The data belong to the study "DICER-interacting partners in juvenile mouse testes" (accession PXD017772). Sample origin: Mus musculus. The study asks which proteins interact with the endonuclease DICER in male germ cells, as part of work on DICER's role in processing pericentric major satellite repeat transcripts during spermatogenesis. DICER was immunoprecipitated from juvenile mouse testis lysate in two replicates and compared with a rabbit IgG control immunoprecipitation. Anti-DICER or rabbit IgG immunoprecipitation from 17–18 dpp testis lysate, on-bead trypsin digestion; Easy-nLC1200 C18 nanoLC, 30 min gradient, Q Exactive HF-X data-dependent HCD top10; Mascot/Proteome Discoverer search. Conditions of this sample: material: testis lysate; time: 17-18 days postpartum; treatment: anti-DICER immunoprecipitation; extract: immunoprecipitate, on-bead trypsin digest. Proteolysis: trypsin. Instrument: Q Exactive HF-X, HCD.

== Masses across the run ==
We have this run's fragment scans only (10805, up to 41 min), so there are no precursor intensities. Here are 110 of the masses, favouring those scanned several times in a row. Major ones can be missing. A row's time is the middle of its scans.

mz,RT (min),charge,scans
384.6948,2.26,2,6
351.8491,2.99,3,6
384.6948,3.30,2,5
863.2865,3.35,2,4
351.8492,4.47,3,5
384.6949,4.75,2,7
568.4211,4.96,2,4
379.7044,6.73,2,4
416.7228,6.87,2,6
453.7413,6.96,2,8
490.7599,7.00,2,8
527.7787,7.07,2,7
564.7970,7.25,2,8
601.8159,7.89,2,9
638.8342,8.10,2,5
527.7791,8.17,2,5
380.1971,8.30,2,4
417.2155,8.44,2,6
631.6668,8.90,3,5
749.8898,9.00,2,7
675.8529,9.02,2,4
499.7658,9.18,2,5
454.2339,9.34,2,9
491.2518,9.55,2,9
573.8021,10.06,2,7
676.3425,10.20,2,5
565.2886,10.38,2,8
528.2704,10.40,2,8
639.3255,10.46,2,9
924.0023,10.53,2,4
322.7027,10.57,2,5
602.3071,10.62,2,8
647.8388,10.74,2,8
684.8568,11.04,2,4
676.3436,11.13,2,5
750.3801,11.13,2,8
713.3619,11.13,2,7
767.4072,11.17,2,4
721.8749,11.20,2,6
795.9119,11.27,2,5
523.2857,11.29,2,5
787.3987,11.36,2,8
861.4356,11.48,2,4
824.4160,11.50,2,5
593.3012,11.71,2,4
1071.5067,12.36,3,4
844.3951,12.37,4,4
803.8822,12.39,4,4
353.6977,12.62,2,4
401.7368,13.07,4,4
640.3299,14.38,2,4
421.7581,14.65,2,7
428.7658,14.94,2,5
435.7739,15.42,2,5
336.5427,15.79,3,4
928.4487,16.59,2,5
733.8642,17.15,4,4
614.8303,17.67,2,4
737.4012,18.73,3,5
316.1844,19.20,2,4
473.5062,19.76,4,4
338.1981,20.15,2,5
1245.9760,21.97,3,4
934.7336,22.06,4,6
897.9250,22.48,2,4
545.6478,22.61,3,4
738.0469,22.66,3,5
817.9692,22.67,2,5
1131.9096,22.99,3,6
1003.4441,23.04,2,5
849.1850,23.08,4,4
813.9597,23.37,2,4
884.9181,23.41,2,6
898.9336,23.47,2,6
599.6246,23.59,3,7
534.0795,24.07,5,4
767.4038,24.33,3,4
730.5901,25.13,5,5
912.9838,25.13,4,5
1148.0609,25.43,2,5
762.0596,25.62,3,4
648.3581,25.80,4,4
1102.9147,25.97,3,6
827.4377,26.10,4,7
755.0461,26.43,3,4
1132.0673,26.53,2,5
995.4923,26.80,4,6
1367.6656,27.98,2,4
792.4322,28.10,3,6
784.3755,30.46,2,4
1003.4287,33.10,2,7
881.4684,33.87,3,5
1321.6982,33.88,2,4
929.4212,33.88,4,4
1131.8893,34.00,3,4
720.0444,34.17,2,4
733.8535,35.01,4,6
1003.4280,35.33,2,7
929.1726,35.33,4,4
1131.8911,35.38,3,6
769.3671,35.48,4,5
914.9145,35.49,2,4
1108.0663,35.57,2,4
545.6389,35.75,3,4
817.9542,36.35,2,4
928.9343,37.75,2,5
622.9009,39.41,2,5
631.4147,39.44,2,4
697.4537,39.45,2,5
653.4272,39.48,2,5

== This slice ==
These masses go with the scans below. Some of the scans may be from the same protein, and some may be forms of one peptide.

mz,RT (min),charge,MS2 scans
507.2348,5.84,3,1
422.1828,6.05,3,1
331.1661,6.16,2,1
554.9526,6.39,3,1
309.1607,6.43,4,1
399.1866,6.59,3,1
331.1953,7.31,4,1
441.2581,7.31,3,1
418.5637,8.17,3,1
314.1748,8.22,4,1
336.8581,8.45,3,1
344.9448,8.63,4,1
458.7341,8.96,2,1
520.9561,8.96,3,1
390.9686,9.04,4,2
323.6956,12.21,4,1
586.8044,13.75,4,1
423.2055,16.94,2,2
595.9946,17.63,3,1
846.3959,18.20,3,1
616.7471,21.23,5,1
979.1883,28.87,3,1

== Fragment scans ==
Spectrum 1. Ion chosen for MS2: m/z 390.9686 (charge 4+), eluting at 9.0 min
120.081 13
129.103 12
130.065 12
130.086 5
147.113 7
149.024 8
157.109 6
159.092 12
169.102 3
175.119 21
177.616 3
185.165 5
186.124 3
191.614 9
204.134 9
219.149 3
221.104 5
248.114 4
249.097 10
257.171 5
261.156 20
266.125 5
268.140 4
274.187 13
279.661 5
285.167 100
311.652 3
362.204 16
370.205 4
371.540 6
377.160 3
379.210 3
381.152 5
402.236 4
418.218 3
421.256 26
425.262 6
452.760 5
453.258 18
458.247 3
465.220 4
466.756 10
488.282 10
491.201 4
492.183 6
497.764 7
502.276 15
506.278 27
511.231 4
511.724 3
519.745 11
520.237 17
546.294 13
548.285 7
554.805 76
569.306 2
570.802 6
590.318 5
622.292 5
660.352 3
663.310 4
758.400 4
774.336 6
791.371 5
Interpreted peaks:
- imm. F, 120.081
- y1-H2O, 157.109
- y1, 175.119
- b3++, 191.614
- a2, 257.171
- b2-NH3, 268.140
- y2, 274.187
- y4++, 279.661
- b2, 285.167
- y9+++, 370.205
- b7++, 402.236
- y3, 421.256
- a4, 425.262
- b4, 453.258
- b8-NH3++, 458.247
- b8++, 466.756
- y8-NH3++, 497.764
- b9++, 502.276
- y8++, 506.278
- y9-NH3++, 546.294
- y9++, 554.805
- b10++, 570.802
- y10++, 590.318
- y6, 758.400
Leading candidate: RQPAPPREAHFVR
P(correct): 99%

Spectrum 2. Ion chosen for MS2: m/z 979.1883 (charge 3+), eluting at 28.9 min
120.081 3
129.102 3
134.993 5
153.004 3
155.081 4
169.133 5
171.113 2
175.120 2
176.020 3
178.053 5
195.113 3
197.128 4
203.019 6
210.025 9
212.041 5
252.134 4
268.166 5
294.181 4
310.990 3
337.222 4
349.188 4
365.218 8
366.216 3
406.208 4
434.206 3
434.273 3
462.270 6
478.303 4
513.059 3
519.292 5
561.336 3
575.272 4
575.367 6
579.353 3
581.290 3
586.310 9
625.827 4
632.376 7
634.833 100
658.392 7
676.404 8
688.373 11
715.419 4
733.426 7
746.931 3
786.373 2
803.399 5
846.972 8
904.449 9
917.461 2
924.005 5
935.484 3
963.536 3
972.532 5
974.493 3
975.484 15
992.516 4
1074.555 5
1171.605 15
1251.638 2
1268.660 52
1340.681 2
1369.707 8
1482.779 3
Interpreted peaks:
- imm. F, 120.081
- internal-GP, 155.081
- internal-PV-CO, 169.133
- internal-LG, 171.113
- y1, 175.120
- internal-PP, 195.113
- internal-PV, 197.128
- internal-GPP, 252.134
- internal-LGP, 268.166
- internal-PPV, 294.181
- internal-GPPP, 349.188
- internal-LGPP, 365.218
- a5, 406.208
- b5, 434.206
- internal-PPPGL, 462.270
- internal-PPGLL, 478.303
- internal-PPGLLT, 579.353
- internal-PPVATD, 581.290
- y11++, 586.310
- y12-H2O++, 625.827
- y12++, 634.833
- y6, 688.373
- y7-NH3, 786.373
- y7, 803.399
- y8, 904.449
- y18++, 924.005
- b10, 935.484
- y19++, 972.532
- b11-H2O, 974.493
- y9, 975.484
- y10, 1074.555
- y11, 1171.605
- y12-NH3, 1251.638
- y12, 1268.660
- b15, 1340.681
- y13, 1369.707
- y14, 1482.779
Leading candidate: FSGAASTSLLGPPPGLLTPPVATDLSQNAR
P(correct): 99%

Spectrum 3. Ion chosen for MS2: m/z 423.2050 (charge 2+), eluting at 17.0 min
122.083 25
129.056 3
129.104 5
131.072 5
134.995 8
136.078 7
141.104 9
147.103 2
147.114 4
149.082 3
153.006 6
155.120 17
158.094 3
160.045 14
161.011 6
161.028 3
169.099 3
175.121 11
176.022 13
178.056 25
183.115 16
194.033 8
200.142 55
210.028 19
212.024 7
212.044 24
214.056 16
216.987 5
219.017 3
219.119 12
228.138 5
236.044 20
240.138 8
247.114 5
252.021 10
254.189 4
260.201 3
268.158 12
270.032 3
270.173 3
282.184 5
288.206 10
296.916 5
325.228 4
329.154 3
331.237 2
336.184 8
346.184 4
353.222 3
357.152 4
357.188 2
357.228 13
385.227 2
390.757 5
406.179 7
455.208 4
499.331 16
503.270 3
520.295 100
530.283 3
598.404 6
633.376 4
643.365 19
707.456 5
Interpreted peaks: nothing assigned
Leading candidate: unassigned

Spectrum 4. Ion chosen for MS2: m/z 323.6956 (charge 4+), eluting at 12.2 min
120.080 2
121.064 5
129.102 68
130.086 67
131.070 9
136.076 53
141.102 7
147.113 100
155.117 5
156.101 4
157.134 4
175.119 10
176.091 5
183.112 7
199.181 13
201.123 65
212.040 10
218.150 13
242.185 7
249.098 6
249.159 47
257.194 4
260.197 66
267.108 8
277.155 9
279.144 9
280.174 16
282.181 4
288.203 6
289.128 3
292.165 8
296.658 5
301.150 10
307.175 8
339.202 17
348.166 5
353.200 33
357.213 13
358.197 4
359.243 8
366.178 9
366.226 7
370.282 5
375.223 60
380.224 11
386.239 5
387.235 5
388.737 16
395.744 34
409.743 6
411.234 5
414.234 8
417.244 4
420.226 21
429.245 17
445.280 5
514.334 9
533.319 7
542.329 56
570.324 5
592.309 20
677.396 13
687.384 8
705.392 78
Interpreted peaks:
- y1-H2O, 129.102
- y1-NH3, 130.086
- imm. Y, 136.076
- y1, 147.113
- y2-H2O, 242.185
- a2, 249.159
- y2, 260.197
- b2, 277.155
- internal-YK, 292.165
- internal-KGD, 301.150
- b6++, 353.200
- y3-H2O, 357.213
- y3-NH3, 358.197
- y3, 375.223
- b3-H2O, 387.235
- b7++, 409.743
- internal-KGDI, 414.234
- internal-KKGD, 429.245
- a6, 677.396
- b6-H2O, 687.384
- b6, 705.392
Leading candidate: IYKKGDIVDIK
P(correct): 99%

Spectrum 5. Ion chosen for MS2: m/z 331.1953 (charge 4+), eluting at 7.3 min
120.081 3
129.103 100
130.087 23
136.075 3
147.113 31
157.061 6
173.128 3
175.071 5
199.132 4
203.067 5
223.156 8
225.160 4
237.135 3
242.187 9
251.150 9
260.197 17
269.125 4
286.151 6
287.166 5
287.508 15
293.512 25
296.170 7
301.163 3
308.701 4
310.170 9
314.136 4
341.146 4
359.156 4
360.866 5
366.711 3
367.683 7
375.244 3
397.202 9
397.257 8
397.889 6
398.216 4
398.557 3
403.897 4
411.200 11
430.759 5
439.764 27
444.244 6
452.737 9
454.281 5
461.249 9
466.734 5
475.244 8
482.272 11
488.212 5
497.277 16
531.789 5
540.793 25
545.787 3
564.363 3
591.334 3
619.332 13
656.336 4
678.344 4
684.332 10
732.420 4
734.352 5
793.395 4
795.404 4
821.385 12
Interpreted peaks:
- y1-H2O, 129.103
- y1-NH3, 130.087
- y1, 147.113
- y3++, 199.132
- b2-NH3, 225.160
- b2, 242.187
- y2, 260.197
- y7+++, 293.512
- y9+++, 360.866
- y6++, 375.244
- y3, 397.257
- y7-H2O++, 430.759
- y7++, 439.764
- b4, 444.244
- internal-ERPV, 482.272
- internal-SDER, 488.212
- y8++, 497.277
- b9++, 531.789
- y9++, 540.793
Leading candidate: LKSDERPVHIK
P(correct): 99%

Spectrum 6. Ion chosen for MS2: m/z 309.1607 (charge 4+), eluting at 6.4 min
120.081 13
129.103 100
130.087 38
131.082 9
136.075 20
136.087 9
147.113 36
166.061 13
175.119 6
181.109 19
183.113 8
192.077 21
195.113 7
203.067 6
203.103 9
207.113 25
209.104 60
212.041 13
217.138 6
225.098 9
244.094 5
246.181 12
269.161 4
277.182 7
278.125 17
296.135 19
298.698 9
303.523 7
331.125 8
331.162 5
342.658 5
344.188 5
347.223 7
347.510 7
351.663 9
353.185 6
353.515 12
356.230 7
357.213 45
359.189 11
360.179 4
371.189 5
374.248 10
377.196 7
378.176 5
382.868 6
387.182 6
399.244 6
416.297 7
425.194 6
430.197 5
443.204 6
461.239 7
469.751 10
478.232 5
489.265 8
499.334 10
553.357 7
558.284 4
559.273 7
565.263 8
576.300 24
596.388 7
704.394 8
Interpreted peaks:
- imm. F, 120.081
- y1-H2O, 129.103
- y1-NH3, 130.087
- a2, 131.082
- y1, 147.113
- y2, 246.181
- b3-H2O, 278.125
- b3, 296.135
- internal-SDQ, 331.125
- internal-KSD, 331.162
- y6-NH3++, 344.188
- y3-H2O, 356.230
- y3-NH3, 357.213
- y9+++, 359.189
- y10+++, 382.868
- internal-AHSF, 443.204
- y8-NH3++, 461.239
- y8++, 469.751
- internal-FKSD, 478.232
- y4, 489.265
- y5-H2O, 558.284
- y5-NH3, 559.273
- y5, 576.300
- y6, 704.394
Leading candidate: SAHSFKSDQVK
P(correct): 99%

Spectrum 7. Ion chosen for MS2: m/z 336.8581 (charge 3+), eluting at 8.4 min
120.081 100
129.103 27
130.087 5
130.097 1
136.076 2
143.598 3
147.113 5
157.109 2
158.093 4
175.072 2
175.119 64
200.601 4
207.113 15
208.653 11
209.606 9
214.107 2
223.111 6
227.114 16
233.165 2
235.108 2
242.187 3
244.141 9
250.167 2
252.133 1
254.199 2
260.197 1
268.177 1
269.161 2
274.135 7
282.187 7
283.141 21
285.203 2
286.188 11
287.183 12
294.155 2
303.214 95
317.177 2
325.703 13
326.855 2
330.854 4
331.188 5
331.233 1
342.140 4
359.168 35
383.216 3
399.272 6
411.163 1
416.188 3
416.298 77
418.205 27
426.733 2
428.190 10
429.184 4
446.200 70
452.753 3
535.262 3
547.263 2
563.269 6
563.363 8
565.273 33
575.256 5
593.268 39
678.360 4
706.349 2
Interpreted peaks:
- imm. F, 120.081
- y2-NH3++, 143.598
- y1-H2O, 157.109
- y1-NH3, 158.093
- y1, 175.119
- internal-SF-CO, 207.113
- y3++, 208.653
- b2-NH3, 227.114
- internal-SF, 235.108
- internal-LK, 242.187
- b2, 244.141
- y4++, 282.187
- y2-H2O, 285.203
- y2-NH3, 286.188
- y2, 303.214
- y5++, 325.703
- precursor-H2O+++, 330.854
- precursor-H2O+++ iso1, 331.188
- b3-NH3, 342.140
- b3, 359.168
- y6++, 383.216
- y3-NH3, 399.272
- y3, 416.298
- a4, 418.205
- b4-H2O, 428.190
- b4, 446.200
- y7-NH3++, 452.753
- y4, 563.363
- a5, 565.273
- b5-H2O, 575.256
- b5, 593.268
- a6, 678.360
- b6, 706.349
Leading candidate: SRDSFLKR
P(correct): 99%

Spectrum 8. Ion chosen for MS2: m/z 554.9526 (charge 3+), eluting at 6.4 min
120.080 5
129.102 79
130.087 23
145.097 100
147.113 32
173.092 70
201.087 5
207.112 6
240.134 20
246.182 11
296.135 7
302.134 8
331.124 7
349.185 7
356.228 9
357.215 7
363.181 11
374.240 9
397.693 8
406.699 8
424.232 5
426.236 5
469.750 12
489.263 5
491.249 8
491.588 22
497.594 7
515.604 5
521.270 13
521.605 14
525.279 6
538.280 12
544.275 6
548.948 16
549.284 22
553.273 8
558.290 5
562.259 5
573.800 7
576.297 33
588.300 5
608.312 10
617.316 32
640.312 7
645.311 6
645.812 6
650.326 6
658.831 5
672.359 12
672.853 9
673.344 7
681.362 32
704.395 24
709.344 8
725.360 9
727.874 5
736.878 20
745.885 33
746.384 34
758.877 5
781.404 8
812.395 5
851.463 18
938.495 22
Compared with scan 6, the neutral mass is about 429.22 Da heavier. The peaks in common include scan 6's y1, y2, y4, y5, y6 and y8++. Moved by the same mass: scan 6's b3 to 725.360 (b7 here).
Interpreted peaks:
- imm. F, 120.080
- y1-H2O, 129.102
- y1-NH3, 130.087
- a2, 145.097
- y1, 147.113
- b2, 173.092
- internal-AE, 201.087
- y2, 246.182
- internal-SAH, 296.135
- b3, 302.134
- internal-SDQ, 331.124
- y3-H2O, 356.228
- y3-NH3, 357.215
- b7++, 363.181
- y3, 374.240
- b8-H2O++, 397.693
- b8++, 406.699
- internal-KSAH, 424.232
- y7++, 426.236
- y8++, 469.750
- y4, 489.263
- y13+++, 497.594
- y14+++, 521.270
- y14+++ iso1, 521.605
- y9++, 538.280
- b10++, 544.275
- precursor-H2O+++, 548.948
- precursor-NH3+++, 549.284
- y5-H2O, 558.290
- y10++, 573.800
- y5, 576.297
- b6, 588.300
- y11-H2O++, 608.312
- y11++, 617.316
- b12++, 645.311
- b12++ iso1, 645.812
- y12-H2O++, 672.359
- y12-NH3++, 672.853
- y12++, 681.362
- y6, 704.395
- b13++, 709.344
- b7, 725.360
- y13-H2O++, 736.878
- y13++, 745.885
- y13++ iso1, 746.384
- b14++, 758.877
- y14++, 781.404
- b8, 812.395
- y7, 851.463
- y8, 938.495
Leading candidate: TAEKSAHSFKSDQVK
P(correct): 99%

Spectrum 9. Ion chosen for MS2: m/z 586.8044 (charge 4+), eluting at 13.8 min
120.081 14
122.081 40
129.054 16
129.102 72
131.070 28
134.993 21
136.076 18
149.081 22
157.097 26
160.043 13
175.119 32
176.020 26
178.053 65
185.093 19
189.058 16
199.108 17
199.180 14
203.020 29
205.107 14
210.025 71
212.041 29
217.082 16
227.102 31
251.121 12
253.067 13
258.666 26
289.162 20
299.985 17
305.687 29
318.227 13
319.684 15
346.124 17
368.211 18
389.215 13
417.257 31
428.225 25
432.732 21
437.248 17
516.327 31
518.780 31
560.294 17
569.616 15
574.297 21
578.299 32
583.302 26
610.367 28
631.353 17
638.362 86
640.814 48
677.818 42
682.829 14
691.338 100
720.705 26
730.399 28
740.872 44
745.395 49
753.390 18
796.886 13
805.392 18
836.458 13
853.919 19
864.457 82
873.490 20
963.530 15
Interpreted peaks:
- imm. Y, 136.076
- a2, 157.097
- y1, 175.119
- b2, 185.093
- internal-PE-CO, 199.108
- internal-TD, 217.082
- internal-PE, 227.102
- y4++, 258.666
- y2, 289.162
- b6++, 319.684
- internal-TDE, 346.124
- b7++, 368.211
- y3, 417.257
- b4, 428.225
- b8++, 432.732
- y7++, 437.248
- y4, 516.327
- y8++, 518.780
- y14+++, 569.616
- y9-H2O++, 574.297
- y9++, 583.302
- a6, 610.367
- y5, 631.353
- b6, 638.362
- y10++, 640.814
- y11-NH3++, 682.829
- y11++, 691.338
- y18+++, 720.705
- y12++, 740.872
- y6, 745.395
- y13-NH3++, 796.886
- y13++, 805.392
- a8, 836.458
- y14++, 853.919
- b8, 864.457
- y7, 873.490
- b9, 963.530
Leading candidate: SPSRPLPEVTDEYKNDVKNR
P(correct): 99%

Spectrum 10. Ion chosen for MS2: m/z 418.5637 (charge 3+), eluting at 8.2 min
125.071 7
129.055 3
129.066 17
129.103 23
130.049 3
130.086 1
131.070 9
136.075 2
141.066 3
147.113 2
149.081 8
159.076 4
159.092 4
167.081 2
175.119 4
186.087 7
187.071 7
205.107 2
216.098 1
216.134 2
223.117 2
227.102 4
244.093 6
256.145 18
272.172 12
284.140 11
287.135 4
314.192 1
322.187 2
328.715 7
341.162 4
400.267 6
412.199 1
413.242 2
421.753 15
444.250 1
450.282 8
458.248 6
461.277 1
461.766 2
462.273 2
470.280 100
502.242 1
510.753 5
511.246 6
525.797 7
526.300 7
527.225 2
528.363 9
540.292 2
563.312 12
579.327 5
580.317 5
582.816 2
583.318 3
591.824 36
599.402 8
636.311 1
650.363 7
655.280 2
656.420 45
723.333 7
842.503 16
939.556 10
Interpreted peaks:
- b2, 129.066
- internal-GE-CO, 159.076
- imm. W, 159.092
- y1, 175.119
- b3, 186.087
- internal-GE, 187.071
- internal-EP, 227.102
- internal-GGE, 244.093
- internal-PW-CO, 256.145
- y2, 272.172
- internal-PW, 284.140
- y6++, 328.715
- internal-PWG, 341.162
- y3, 400.267
- internal-PWGA, 412.199
- y7-NH3++, 413.242
- y7++, 421.753
- y8-NH3++, 461.766
- y8++, 470.280
- y9-H2O++, 525.797
- y9-H2O++ iso1, 526.300
- y4, 528.363
- b11++, 540.292
- y10++, 563.312
- y11-H2O++, 582.816
- y11++, 591.824
- y5, 599.402
- b7, 655.280
- y6, 656.420
- y7, 842.503
- y8, 939.556
Leading candidate: AGGEPWGAKKPR
P(correct): 99%

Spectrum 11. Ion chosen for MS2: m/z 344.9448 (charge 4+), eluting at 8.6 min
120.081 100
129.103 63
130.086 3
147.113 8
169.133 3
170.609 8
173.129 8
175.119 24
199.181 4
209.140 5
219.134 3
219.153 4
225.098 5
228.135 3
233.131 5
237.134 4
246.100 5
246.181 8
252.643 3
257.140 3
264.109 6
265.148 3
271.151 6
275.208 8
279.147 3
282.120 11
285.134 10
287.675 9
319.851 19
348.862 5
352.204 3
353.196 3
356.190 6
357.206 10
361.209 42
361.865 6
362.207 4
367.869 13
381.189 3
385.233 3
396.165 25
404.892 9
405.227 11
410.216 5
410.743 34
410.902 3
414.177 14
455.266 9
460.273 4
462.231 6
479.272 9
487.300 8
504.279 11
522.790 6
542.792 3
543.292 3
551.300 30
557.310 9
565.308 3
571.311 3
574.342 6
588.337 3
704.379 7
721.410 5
Interpreted peaks:
- imm. F, 120.081
- y1, 175.119
- internal-HV-CO, 209.140
- internal-SH, 225.098
- internal-HV, 237.134
- internal-GSH-H2O, 264.109
- b5++, 279.147
- internal-GSH, 282.120
- y5++, 287.675
- y8+++, 319.851
- y9+++, 348.862
- y6-H2O++, 352.204
- y6++, 361.209
- y10+++, 367.869
- internal-GSHV, 381.189
- y3-NH3, 385.233
- internal-KGSH, 410.216
- y7++, 410.743
- y8++, 479.272
- y9++, 522.790
- y10++, 551.300
- y5, 574.342
- y6-NH3, 704.379
- y6, 721.410
Leading candidate: FKGSHVFTAARR
P(correct): 99%

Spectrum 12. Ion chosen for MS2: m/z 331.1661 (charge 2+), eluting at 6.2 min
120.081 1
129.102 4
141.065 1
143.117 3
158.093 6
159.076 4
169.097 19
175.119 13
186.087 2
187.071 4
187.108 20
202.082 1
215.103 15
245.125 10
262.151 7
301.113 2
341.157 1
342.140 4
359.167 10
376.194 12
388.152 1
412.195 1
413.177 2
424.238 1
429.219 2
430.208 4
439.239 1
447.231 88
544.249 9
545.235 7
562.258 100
Interpreted peaks:
- y1-NH3, 158.093
- y1, 175.119
- internal-AGG, 186.087
- a2, 187.108
- internal-GGS, 202.082
- b2, 215.103
- y2-NH3, 245.125
- y2, 262.151
- y4-NH3, 359.167
- y4, 376.194
- y5-H2O, 429.219
- y5-NH3, 430.208
- y5, 447.231
Leading candidate: [+42.0106]-ATAGGSR
P(correct): 95%

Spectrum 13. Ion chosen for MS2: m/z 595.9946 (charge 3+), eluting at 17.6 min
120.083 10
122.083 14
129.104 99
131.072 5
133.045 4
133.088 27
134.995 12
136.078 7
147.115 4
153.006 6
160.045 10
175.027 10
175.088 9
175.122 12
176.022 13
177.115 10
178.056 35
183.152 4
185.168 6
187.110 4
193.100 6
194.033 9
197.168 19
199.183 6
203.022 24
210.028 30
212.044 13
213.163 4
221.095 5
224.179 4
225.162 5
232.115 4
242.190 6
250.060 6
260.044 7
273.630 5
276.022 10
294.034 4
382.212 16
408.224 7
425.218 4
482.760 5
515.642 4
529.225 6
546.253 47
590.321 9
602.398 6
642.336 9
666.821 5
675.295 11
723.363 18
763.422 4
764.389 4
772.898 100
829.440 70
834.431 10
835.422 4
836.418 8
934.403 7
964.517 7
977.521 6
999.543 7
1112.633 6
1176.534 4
Interpreted peaks:
- imm. C(cam), 133.045
- y1, 175.122
- b2-H2O, 224.179
- b2-NH3, 225.162
- b2, 242.190
- y4++, 273.630
- y4-NH3, 529.225
- y4, 546.253
- precursor-NH3+++, 590.321
- y10++, 666.821
- y5, 675.295
- y11++, 723.363
- y12-NH3++, 764.389
- y12++, 772.898
- y13++, 829.440
- y7, 934.403
- y9, 1176.534
Leading candidate: KIVLRLEC[+57.0215]VEPNC[+57.0215]R
P(correct): 90%

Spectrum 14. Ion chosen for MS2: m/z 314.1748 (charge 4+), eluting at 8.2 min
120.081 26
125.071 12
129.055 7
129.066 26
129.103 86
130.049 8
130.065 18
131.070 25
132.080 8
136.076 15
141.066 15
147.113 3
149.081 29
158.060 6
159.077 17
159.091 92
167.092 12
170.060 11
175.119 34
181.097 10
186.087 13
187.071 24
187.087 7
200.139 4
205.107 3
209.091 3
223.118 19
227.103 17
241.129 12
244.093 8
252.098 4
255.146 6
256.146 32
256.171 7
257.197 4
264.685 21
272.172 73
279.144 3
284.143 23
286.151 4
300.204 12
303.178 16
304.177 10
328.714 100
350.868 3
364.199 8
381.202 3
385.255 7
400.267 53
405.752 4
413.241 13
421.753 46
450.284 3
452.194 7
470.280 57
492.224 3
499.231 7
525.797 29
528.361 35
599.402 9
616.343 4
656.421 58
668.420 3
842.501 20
The same neutral mass as scan 10, at another charge and at about the same time. Shared peaks include that scan's y3, y4, y5, y6, y6++, y7, y7++ and y8++.
Interpreted peaks:
- b2, 129.066
- internal-GE-CO, 159.077
- imm. W, 159.091
- y1, 175.119
- b3, 186.087
- internal-GE, 187.071
- internal-AK, 200.139
- internal-EP-H2O, 209.091
- internal-EP, 227.103
- internal-GGE, 244.093
- y2-NH3, 255.146
- y4-NH3++, 256.171
- internal-KK, 257.197
- y4++, 264.685
- y2, 272.172
- y5++, 300.204
- y6++, 328.714
- internal-GAKK, 385.255
- y3, 400.267
- y7-NH3++, 413.241
- y7++, 421.753
- y8++, 470.280
- y9-H2O++, 525.797
- y4, 528.361
- y5, 599.402
- y6, 656.421
- y7, 842.501
Leading candidate: AGGEPWGAKKPR
P(correct): 99%

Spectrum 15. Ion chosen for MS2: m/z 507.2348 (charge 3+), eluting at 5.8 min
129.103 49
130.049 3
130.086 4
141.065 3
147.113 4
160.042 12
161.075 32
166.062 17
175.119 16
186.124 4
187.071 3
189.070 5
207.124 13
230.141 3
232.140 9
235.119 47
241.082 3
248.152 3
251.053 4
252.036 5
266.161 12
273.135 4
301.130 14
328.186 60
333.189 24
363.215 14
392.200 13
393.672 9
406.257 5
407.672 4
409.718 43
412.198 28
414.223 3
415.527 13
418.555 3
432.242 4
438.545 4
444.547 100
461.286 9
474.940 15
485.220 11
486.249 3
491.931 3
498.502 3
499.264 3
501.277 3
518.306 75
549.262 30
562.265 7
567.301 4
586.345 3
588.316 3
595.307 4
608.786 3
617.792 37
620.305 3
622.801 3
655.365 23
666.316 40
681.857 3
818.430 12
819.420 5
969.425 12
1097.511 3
Interpreted peaks:
- a2, 161.075
- y1, 175.119
- internal-GK, 186.124
- b2, 189.070
- internal-PH-CO, 207.124
- y2, 232.140
- internal-PH, 235.119
- internal-HK, 266.161
- internal-YH-CO, 273.135
- internal-YH, 301.130
- y6++, 328.186
- y3, 333.189
- internal-PHK, 363.215
- y7++, 409.718
- y10+++, 412.198
- y11+++, 444.547
- y4, 461.286
- internal-YHGK, 486.249
- y5-NH3, 501.277
- y5, 518.306
- y9++, 549.262
- y10-H2O++, 608.786
- y10++, 617.792
- y6, 655.365
- y11++, 666.316
- y7, 818.430
- y8, 969.425
- y9, 1097.511
Leading candidate: GMPHKC[+47.9847]YHGKTGR
P(correct): 90%

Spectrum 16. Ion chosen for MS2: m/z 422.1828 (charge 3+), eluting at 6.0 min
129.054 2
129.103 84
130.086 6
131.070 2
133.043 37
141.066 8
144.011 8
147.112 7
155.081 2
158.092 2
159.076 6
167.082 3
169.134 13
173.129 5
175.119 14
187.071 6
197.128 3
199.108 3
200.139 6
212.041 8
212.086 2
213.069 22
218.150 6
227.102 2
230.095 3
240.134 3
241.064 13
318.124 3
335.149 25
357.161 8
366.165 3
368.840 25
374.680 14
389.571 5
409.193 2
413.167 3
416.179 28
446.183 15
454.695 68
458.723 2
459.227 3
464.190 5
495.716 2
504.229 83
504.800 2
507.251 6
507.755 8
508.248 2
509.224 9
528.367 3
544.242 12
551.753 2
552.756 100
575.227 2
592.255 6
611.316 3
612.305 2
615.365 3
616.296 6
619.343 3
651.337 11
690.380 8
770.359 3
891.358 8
Interpreted peaks:
- a1, 133.043
- y1-NH3, 158.092
- internal-PV-CO, 169.134
- y1, 175.119
- internal-PV, 197.128
- a2, 230.095
- y2-NH3, 318.124
- y2, 335.149
- b3, 357.161
- y5-NH3++, 366.165
- y8+++, 368.840
- y5++, 374.680
- precursor-H2O+++, 416.179
- y3-H2O, 446.183
- y6++, 454.695
- y3, 464.190
- y7-NH3++, 495.716
- y7++, 504.229
- y8-NH3++, 544.242
- y8++, 552.756
- y4-NH3, 575.227
- y4, 592.255
- internal-PVC[+57.0215]RQE, 770.359
- y6-NH3, 891.358
Leading candidate: C[+57.0215]PVC[+57.0215]RQEC[+57.0215]R
P(correct): 99%

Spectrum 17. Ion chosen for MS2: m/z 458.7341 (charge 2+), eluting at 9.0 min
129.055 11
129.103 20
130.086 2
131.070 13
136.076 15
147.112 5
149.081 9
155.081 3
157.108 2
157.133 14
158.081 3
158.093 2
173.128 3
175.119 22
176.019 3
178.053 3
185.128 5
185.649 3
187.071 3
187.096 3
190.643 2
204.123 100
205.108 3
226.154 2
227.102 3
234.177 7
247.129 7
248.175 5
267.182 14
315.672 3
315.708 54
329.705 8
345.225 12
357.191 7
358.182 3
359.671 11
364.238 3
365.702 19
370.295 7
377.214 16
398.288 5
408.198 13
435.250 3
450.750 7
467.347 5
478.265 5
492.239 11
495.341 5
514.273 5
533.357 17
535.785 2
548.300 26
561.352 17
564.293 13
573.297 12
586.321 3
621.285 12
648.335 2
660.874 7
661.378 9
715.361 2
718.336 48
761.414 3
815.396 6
Interpreted peaks: nothing assigned
Leading candidate: unknown

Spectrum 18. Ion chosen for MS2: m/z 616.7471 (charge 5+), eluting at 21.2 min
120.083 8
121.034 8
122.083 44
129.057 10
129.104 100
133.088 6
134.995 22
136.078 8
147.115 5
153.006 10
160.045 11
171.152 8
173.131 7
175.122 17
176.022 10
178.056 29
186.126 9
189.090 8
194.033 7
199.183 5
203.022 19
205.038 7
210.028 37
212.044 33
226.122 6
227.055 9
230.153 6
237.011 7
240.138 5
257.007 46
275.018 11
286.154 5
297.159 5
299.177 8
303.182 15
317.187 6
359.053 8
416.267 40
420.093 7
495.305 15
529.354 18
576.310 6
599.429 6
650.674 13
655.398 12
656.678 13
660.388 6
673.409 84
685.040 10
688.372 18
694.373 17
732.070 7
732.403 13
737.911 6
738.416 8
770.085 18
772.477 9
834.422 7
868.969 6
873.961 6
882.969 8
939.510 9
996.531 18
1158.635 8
Interpreted peaks:
- y1, 175.122
- b2, 189.090
- internal-PGA, 226.122
- internal-AAP, 240.138
- y2-NH3, 286.154
- internal-PGAA, 297.159
- b3-H2O, 299.177
- y2, 303.182
- b3, 317.187
- y3, 416.267
- y4, 529.354
- y6-H2O, 655.398
- y6, 673.409
- b15++, 737.911
- b15++ iso1, 738.416
- y7, 772.477
Leading candidate: STKPGAAPTEHKGLVPHNGSLINVGSLLQR picked at isotope +1
P(correct): 70%
Other candidates: STKPGAAPTEHKGLVPHN[+0.9840]GSLINVGSLLQR (15%)

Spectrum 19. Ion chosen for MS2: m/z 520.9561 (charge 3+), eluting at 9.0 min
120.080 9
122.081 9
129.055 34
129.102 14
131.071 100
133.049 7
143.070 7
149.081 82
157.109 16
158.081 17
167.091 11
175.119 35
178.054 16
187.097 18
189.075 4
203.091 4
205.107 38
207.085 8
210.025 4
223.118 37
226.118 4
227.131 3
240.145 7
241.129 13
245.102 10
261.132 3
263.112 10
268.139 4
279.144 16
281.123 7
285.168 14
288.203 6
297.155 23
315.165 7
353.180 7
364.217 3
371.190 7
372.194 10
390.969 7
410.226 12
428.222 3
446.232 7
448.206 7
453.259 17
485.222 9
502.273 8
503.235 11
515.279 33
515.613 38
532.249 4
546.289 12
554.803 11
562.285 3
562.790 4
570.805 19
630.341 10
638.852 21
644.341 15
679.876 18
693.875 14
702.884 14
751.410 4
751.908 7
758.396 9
Same neutral mass as scan 1, at another charge and at about the same time. The peaks in common include scan 1's b2, b4, b9++, b10++, y1, y6 and y9++.
Interpreted peaks:
- imm. F, 120.080
- y1-H2O, 157.109
- y1, 175.119
- b4++, 227.131
- b2-NH3, 268.139
- b2, 285.168
- internal-QPA, 297.155
- y6-NH3++, 371.190
- b4, 453.259
- b9++, 502.273
- precursor-NH3+++, 515.279
- precursor-NH3+++ iso1, 515.613
- y9-NH3++, 546.289
- y9++, 554.803
- b10++, 570.805
- b6-NH3, 630.341
- y11++, 638.852
- b11++, 644.341
- b12++, 693.875
- y12++, 702.884
- y6, 758.396
Leading candidate: RQPAPPREAHFVR
P(correct): 99%

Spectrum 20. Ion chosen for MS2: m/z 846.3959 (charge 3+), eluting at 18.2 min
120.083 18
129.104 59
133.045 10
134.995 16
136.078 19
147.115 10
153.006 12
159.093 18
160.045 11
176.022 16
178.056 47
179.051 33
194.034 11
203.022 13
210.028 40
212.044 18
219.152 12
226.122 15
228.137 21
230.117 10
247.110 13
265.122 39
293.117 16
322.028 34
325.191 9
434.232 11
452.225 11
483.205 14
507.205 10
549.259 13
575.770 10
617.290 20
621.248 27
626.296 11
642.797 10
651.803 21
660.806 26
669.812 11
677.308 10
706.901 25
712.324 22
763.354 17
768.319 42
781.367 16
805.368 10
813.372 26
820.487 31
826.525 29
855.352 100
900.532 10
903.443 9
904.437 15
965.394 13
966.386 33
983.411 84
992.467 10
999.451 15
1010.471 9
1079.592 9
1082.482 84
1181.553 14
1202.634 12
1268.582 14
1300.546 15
Interpreted peaks:
- imm. F, 120.083
- imm. C(cam), 133.045
- imm. Y, 136.078
- y1, 179.051
- internal-VQ, 228.137
- internal-TQ, 230.117
- a2, 265.122
- b2, 293.117
- y8-H2O++, 483.205
- y4, 507.205
- b10-H2O++, 575.770
- y5, 621.248
- b11-H2O++, 626.296
- b12-H2O++, 669.812
- b6-H2O, 763.354
- y6, 768.319
- b6, 781.367
- y7, 855.352
- y8-H2O, 965.394
- y8-NH3, 966.386
- y8, 983.411
- b8-H2O, 992.467
- b8, 1010.471
- y9, 1082.482
- y10, 1181.553
- y11, 1268.582
Leading candidate: EYTC[+57.0215]KVTQGTTSVVQSFNRGDC[+57.0215]
P(correct): 90%
Likely co-fragmented peptide: VFKQYANDNGVDGEWTYDDATK, 3+, precursor 846.06. Ions: y1 147.115, y4 434.232, y5 549.259, y6 712.324, y7 813.372, y8 999.451, y11 1300.546

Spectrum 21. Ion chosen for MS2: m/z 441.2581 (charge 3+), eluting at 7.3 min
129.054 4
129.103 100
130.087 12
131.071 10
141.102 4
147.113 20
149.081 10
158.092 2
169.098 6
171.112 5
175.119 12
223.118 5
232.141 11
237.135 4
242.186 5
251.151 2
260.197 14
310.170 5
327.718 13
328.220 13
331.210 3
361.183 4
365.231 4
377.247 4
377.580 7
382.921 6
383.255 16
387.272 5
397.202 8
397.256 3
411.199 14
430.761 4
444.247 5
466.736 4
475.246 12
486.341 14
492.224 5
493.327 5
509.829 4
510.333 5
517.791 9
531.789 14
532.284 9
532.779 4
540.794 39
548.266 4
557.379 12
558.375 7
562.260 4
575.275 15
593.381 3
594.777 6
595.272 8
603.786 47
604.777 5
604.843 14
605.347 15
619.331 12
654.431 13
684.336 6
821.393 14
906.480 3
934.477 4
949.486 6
Same neutral mass as scan 5, at another charge and at about the same time. The peaks in common include that scan's b2, b4, b9++, y1, y2, y3 and y9++.
Interpreted peaks:
- y1-H2O, 129.103
- y1-NH3, 130.087
- y1, 147.113
- b2, 242.186
- y2, 260.197
- y3, 397.256
- y7-H2O++, 430.761
- b4, 444.247
- b9++, 531.789
- y9-NH3++, 532.284
- y9++, 540.794
- y5, 593.381
- y10++, 604.843
- y10++ iso1, 605.347
Leading candidate: LKSDERPVHIK
P(correct): 99%

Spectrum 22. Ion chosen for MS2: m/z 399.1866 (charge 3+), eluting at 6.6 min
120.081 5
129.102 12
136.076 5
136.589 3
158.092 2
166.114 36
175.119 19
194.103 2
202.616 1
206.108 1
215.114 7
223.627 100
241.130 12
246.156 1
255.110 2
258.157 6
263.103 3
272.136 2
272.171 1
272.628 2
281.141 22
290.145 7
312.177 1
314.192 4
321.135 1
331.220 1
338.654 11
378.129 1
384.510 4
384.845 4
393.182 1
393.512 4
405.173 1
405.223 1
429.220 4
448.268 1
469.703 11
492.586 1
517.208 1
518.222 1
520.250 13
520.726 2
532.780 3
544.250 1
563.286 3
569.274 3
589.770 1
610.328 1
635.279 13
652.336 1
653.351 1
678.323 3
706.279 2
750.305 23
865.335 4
Interpreted peaks:
- imm. F, 120.081
- y1-NH3, 158.092
- y2++, 166.114
- y1, 175.119
- y3-NH3++, 215.114
- y3++, 223.627
- b2-NH3, 241.130
- b2, 258.157
- internal-FD, 263.103
- y4-H2O++, 272.136
- y4-NH3++, 272.628
- y4++, 281.141
- y2-NH3, 314.192
- y2, 331.220
- y5++, 338.654
- internal-FDD, 378.129
- precursor-H2O+++, 393.182
- precursor-NH3+++, 393.512
- b3, 405.223
- y3-NH3, 429.220
- y7++, 469.703
- b4, 520.250
- y4-NH3, 544.250
- b5, 635.279
- b6, 750.305
- b7, 865.335
Leading candidate: TRFDDDDRR
P(correct): 99%

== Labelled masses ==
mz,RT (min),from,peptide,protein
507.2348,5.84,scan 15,GMPHKC[+47.9847]YHGKTGR,Rpl21
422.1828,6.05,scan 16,C[+57.0215]PVC[+57.0215]RQEC[+57.0215]R,Trim33
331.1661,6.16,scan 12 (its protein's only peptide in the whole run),[+42.0106]-ATAGGSR,Adad1 (or a close relative) (rests on one peptide)
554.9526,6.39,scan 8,TAEKSAHSFKSDQVK,Trim33
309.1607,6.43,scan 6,SAHSFKSDQVK,Trim33
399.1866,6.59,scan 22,TRFDDDDRR,Ssb
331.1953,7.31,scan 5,LKSDERPVHIK,Trim33
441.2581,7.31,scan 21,LKSDERPVHIK,Trim33
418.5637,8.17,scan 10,AGGEPWGAKKPR,Ccar2
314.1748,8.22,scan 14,AGGEPWGAKKPR,Ccar2
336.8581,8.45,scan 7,SRDSFLKR,Rpl21
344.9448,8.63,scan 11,FKGSHVFTAARR,Ssb
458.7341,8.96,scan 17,not assigned,-
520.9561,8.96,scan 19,RQPAPPREAHFVR,Rpl21
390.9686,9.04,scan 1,RQPAPPREAHFVR,Rpl21
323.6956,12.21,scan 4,IYKKGDIVDIK,Rpl21
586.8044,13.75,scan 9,SPSRPLPEVTDEYKNDVKNR,Ssb
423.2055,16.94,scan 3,not assigned,-
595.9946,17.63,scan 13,KIVLRLEC[+57.0215]VEPNC[+57.0215]R,Rpl36a
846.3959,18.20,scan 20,EYTC[+57.0215]KVTQGTTSVVQSFNRGDC[+57.0215],-
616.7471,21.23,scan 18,STKPGAAPTEHKGLVPHNGSLINVGSLLQR picked at isotope +1 (uncertain),Ccar2
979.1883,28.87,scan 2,FSGAASTSLLGPPPGLLTPPVATDLSQNAR,Ccar2

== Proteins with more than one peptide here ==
- Scans 1, 4, 7, 15 and 19: 4 peptides of Large ribosomal subunit protein eL21 (Rpl21, O09167). These scans cover residues 33-43, 51-63, 101-108 and 130-142 of its 160 residues.
- Scans 2, 10, 14 and 18: 3 peptides of Cell cycle and apoptosis regulator protein 2 (Ccar2, Q8VDP4). These scans cover residues 18-47, 207-218 and 788-817 of its 922 residues.
- Scans 5, 6, 8, 16 and 21: 4 peptides of E3 ubiquitin-protein ligase TRIM33 (Trim33, Q99PP7). These scans cover residues 197-205, 775-789 and 1132-1142 of its 1142 residues.
- Scans 9, 11 and 22: 3 peptides of Lupus La protein homolog (Ssb, P32067). These scans cover residues 92-111, 339-350 and 377-385 of its 415 residues.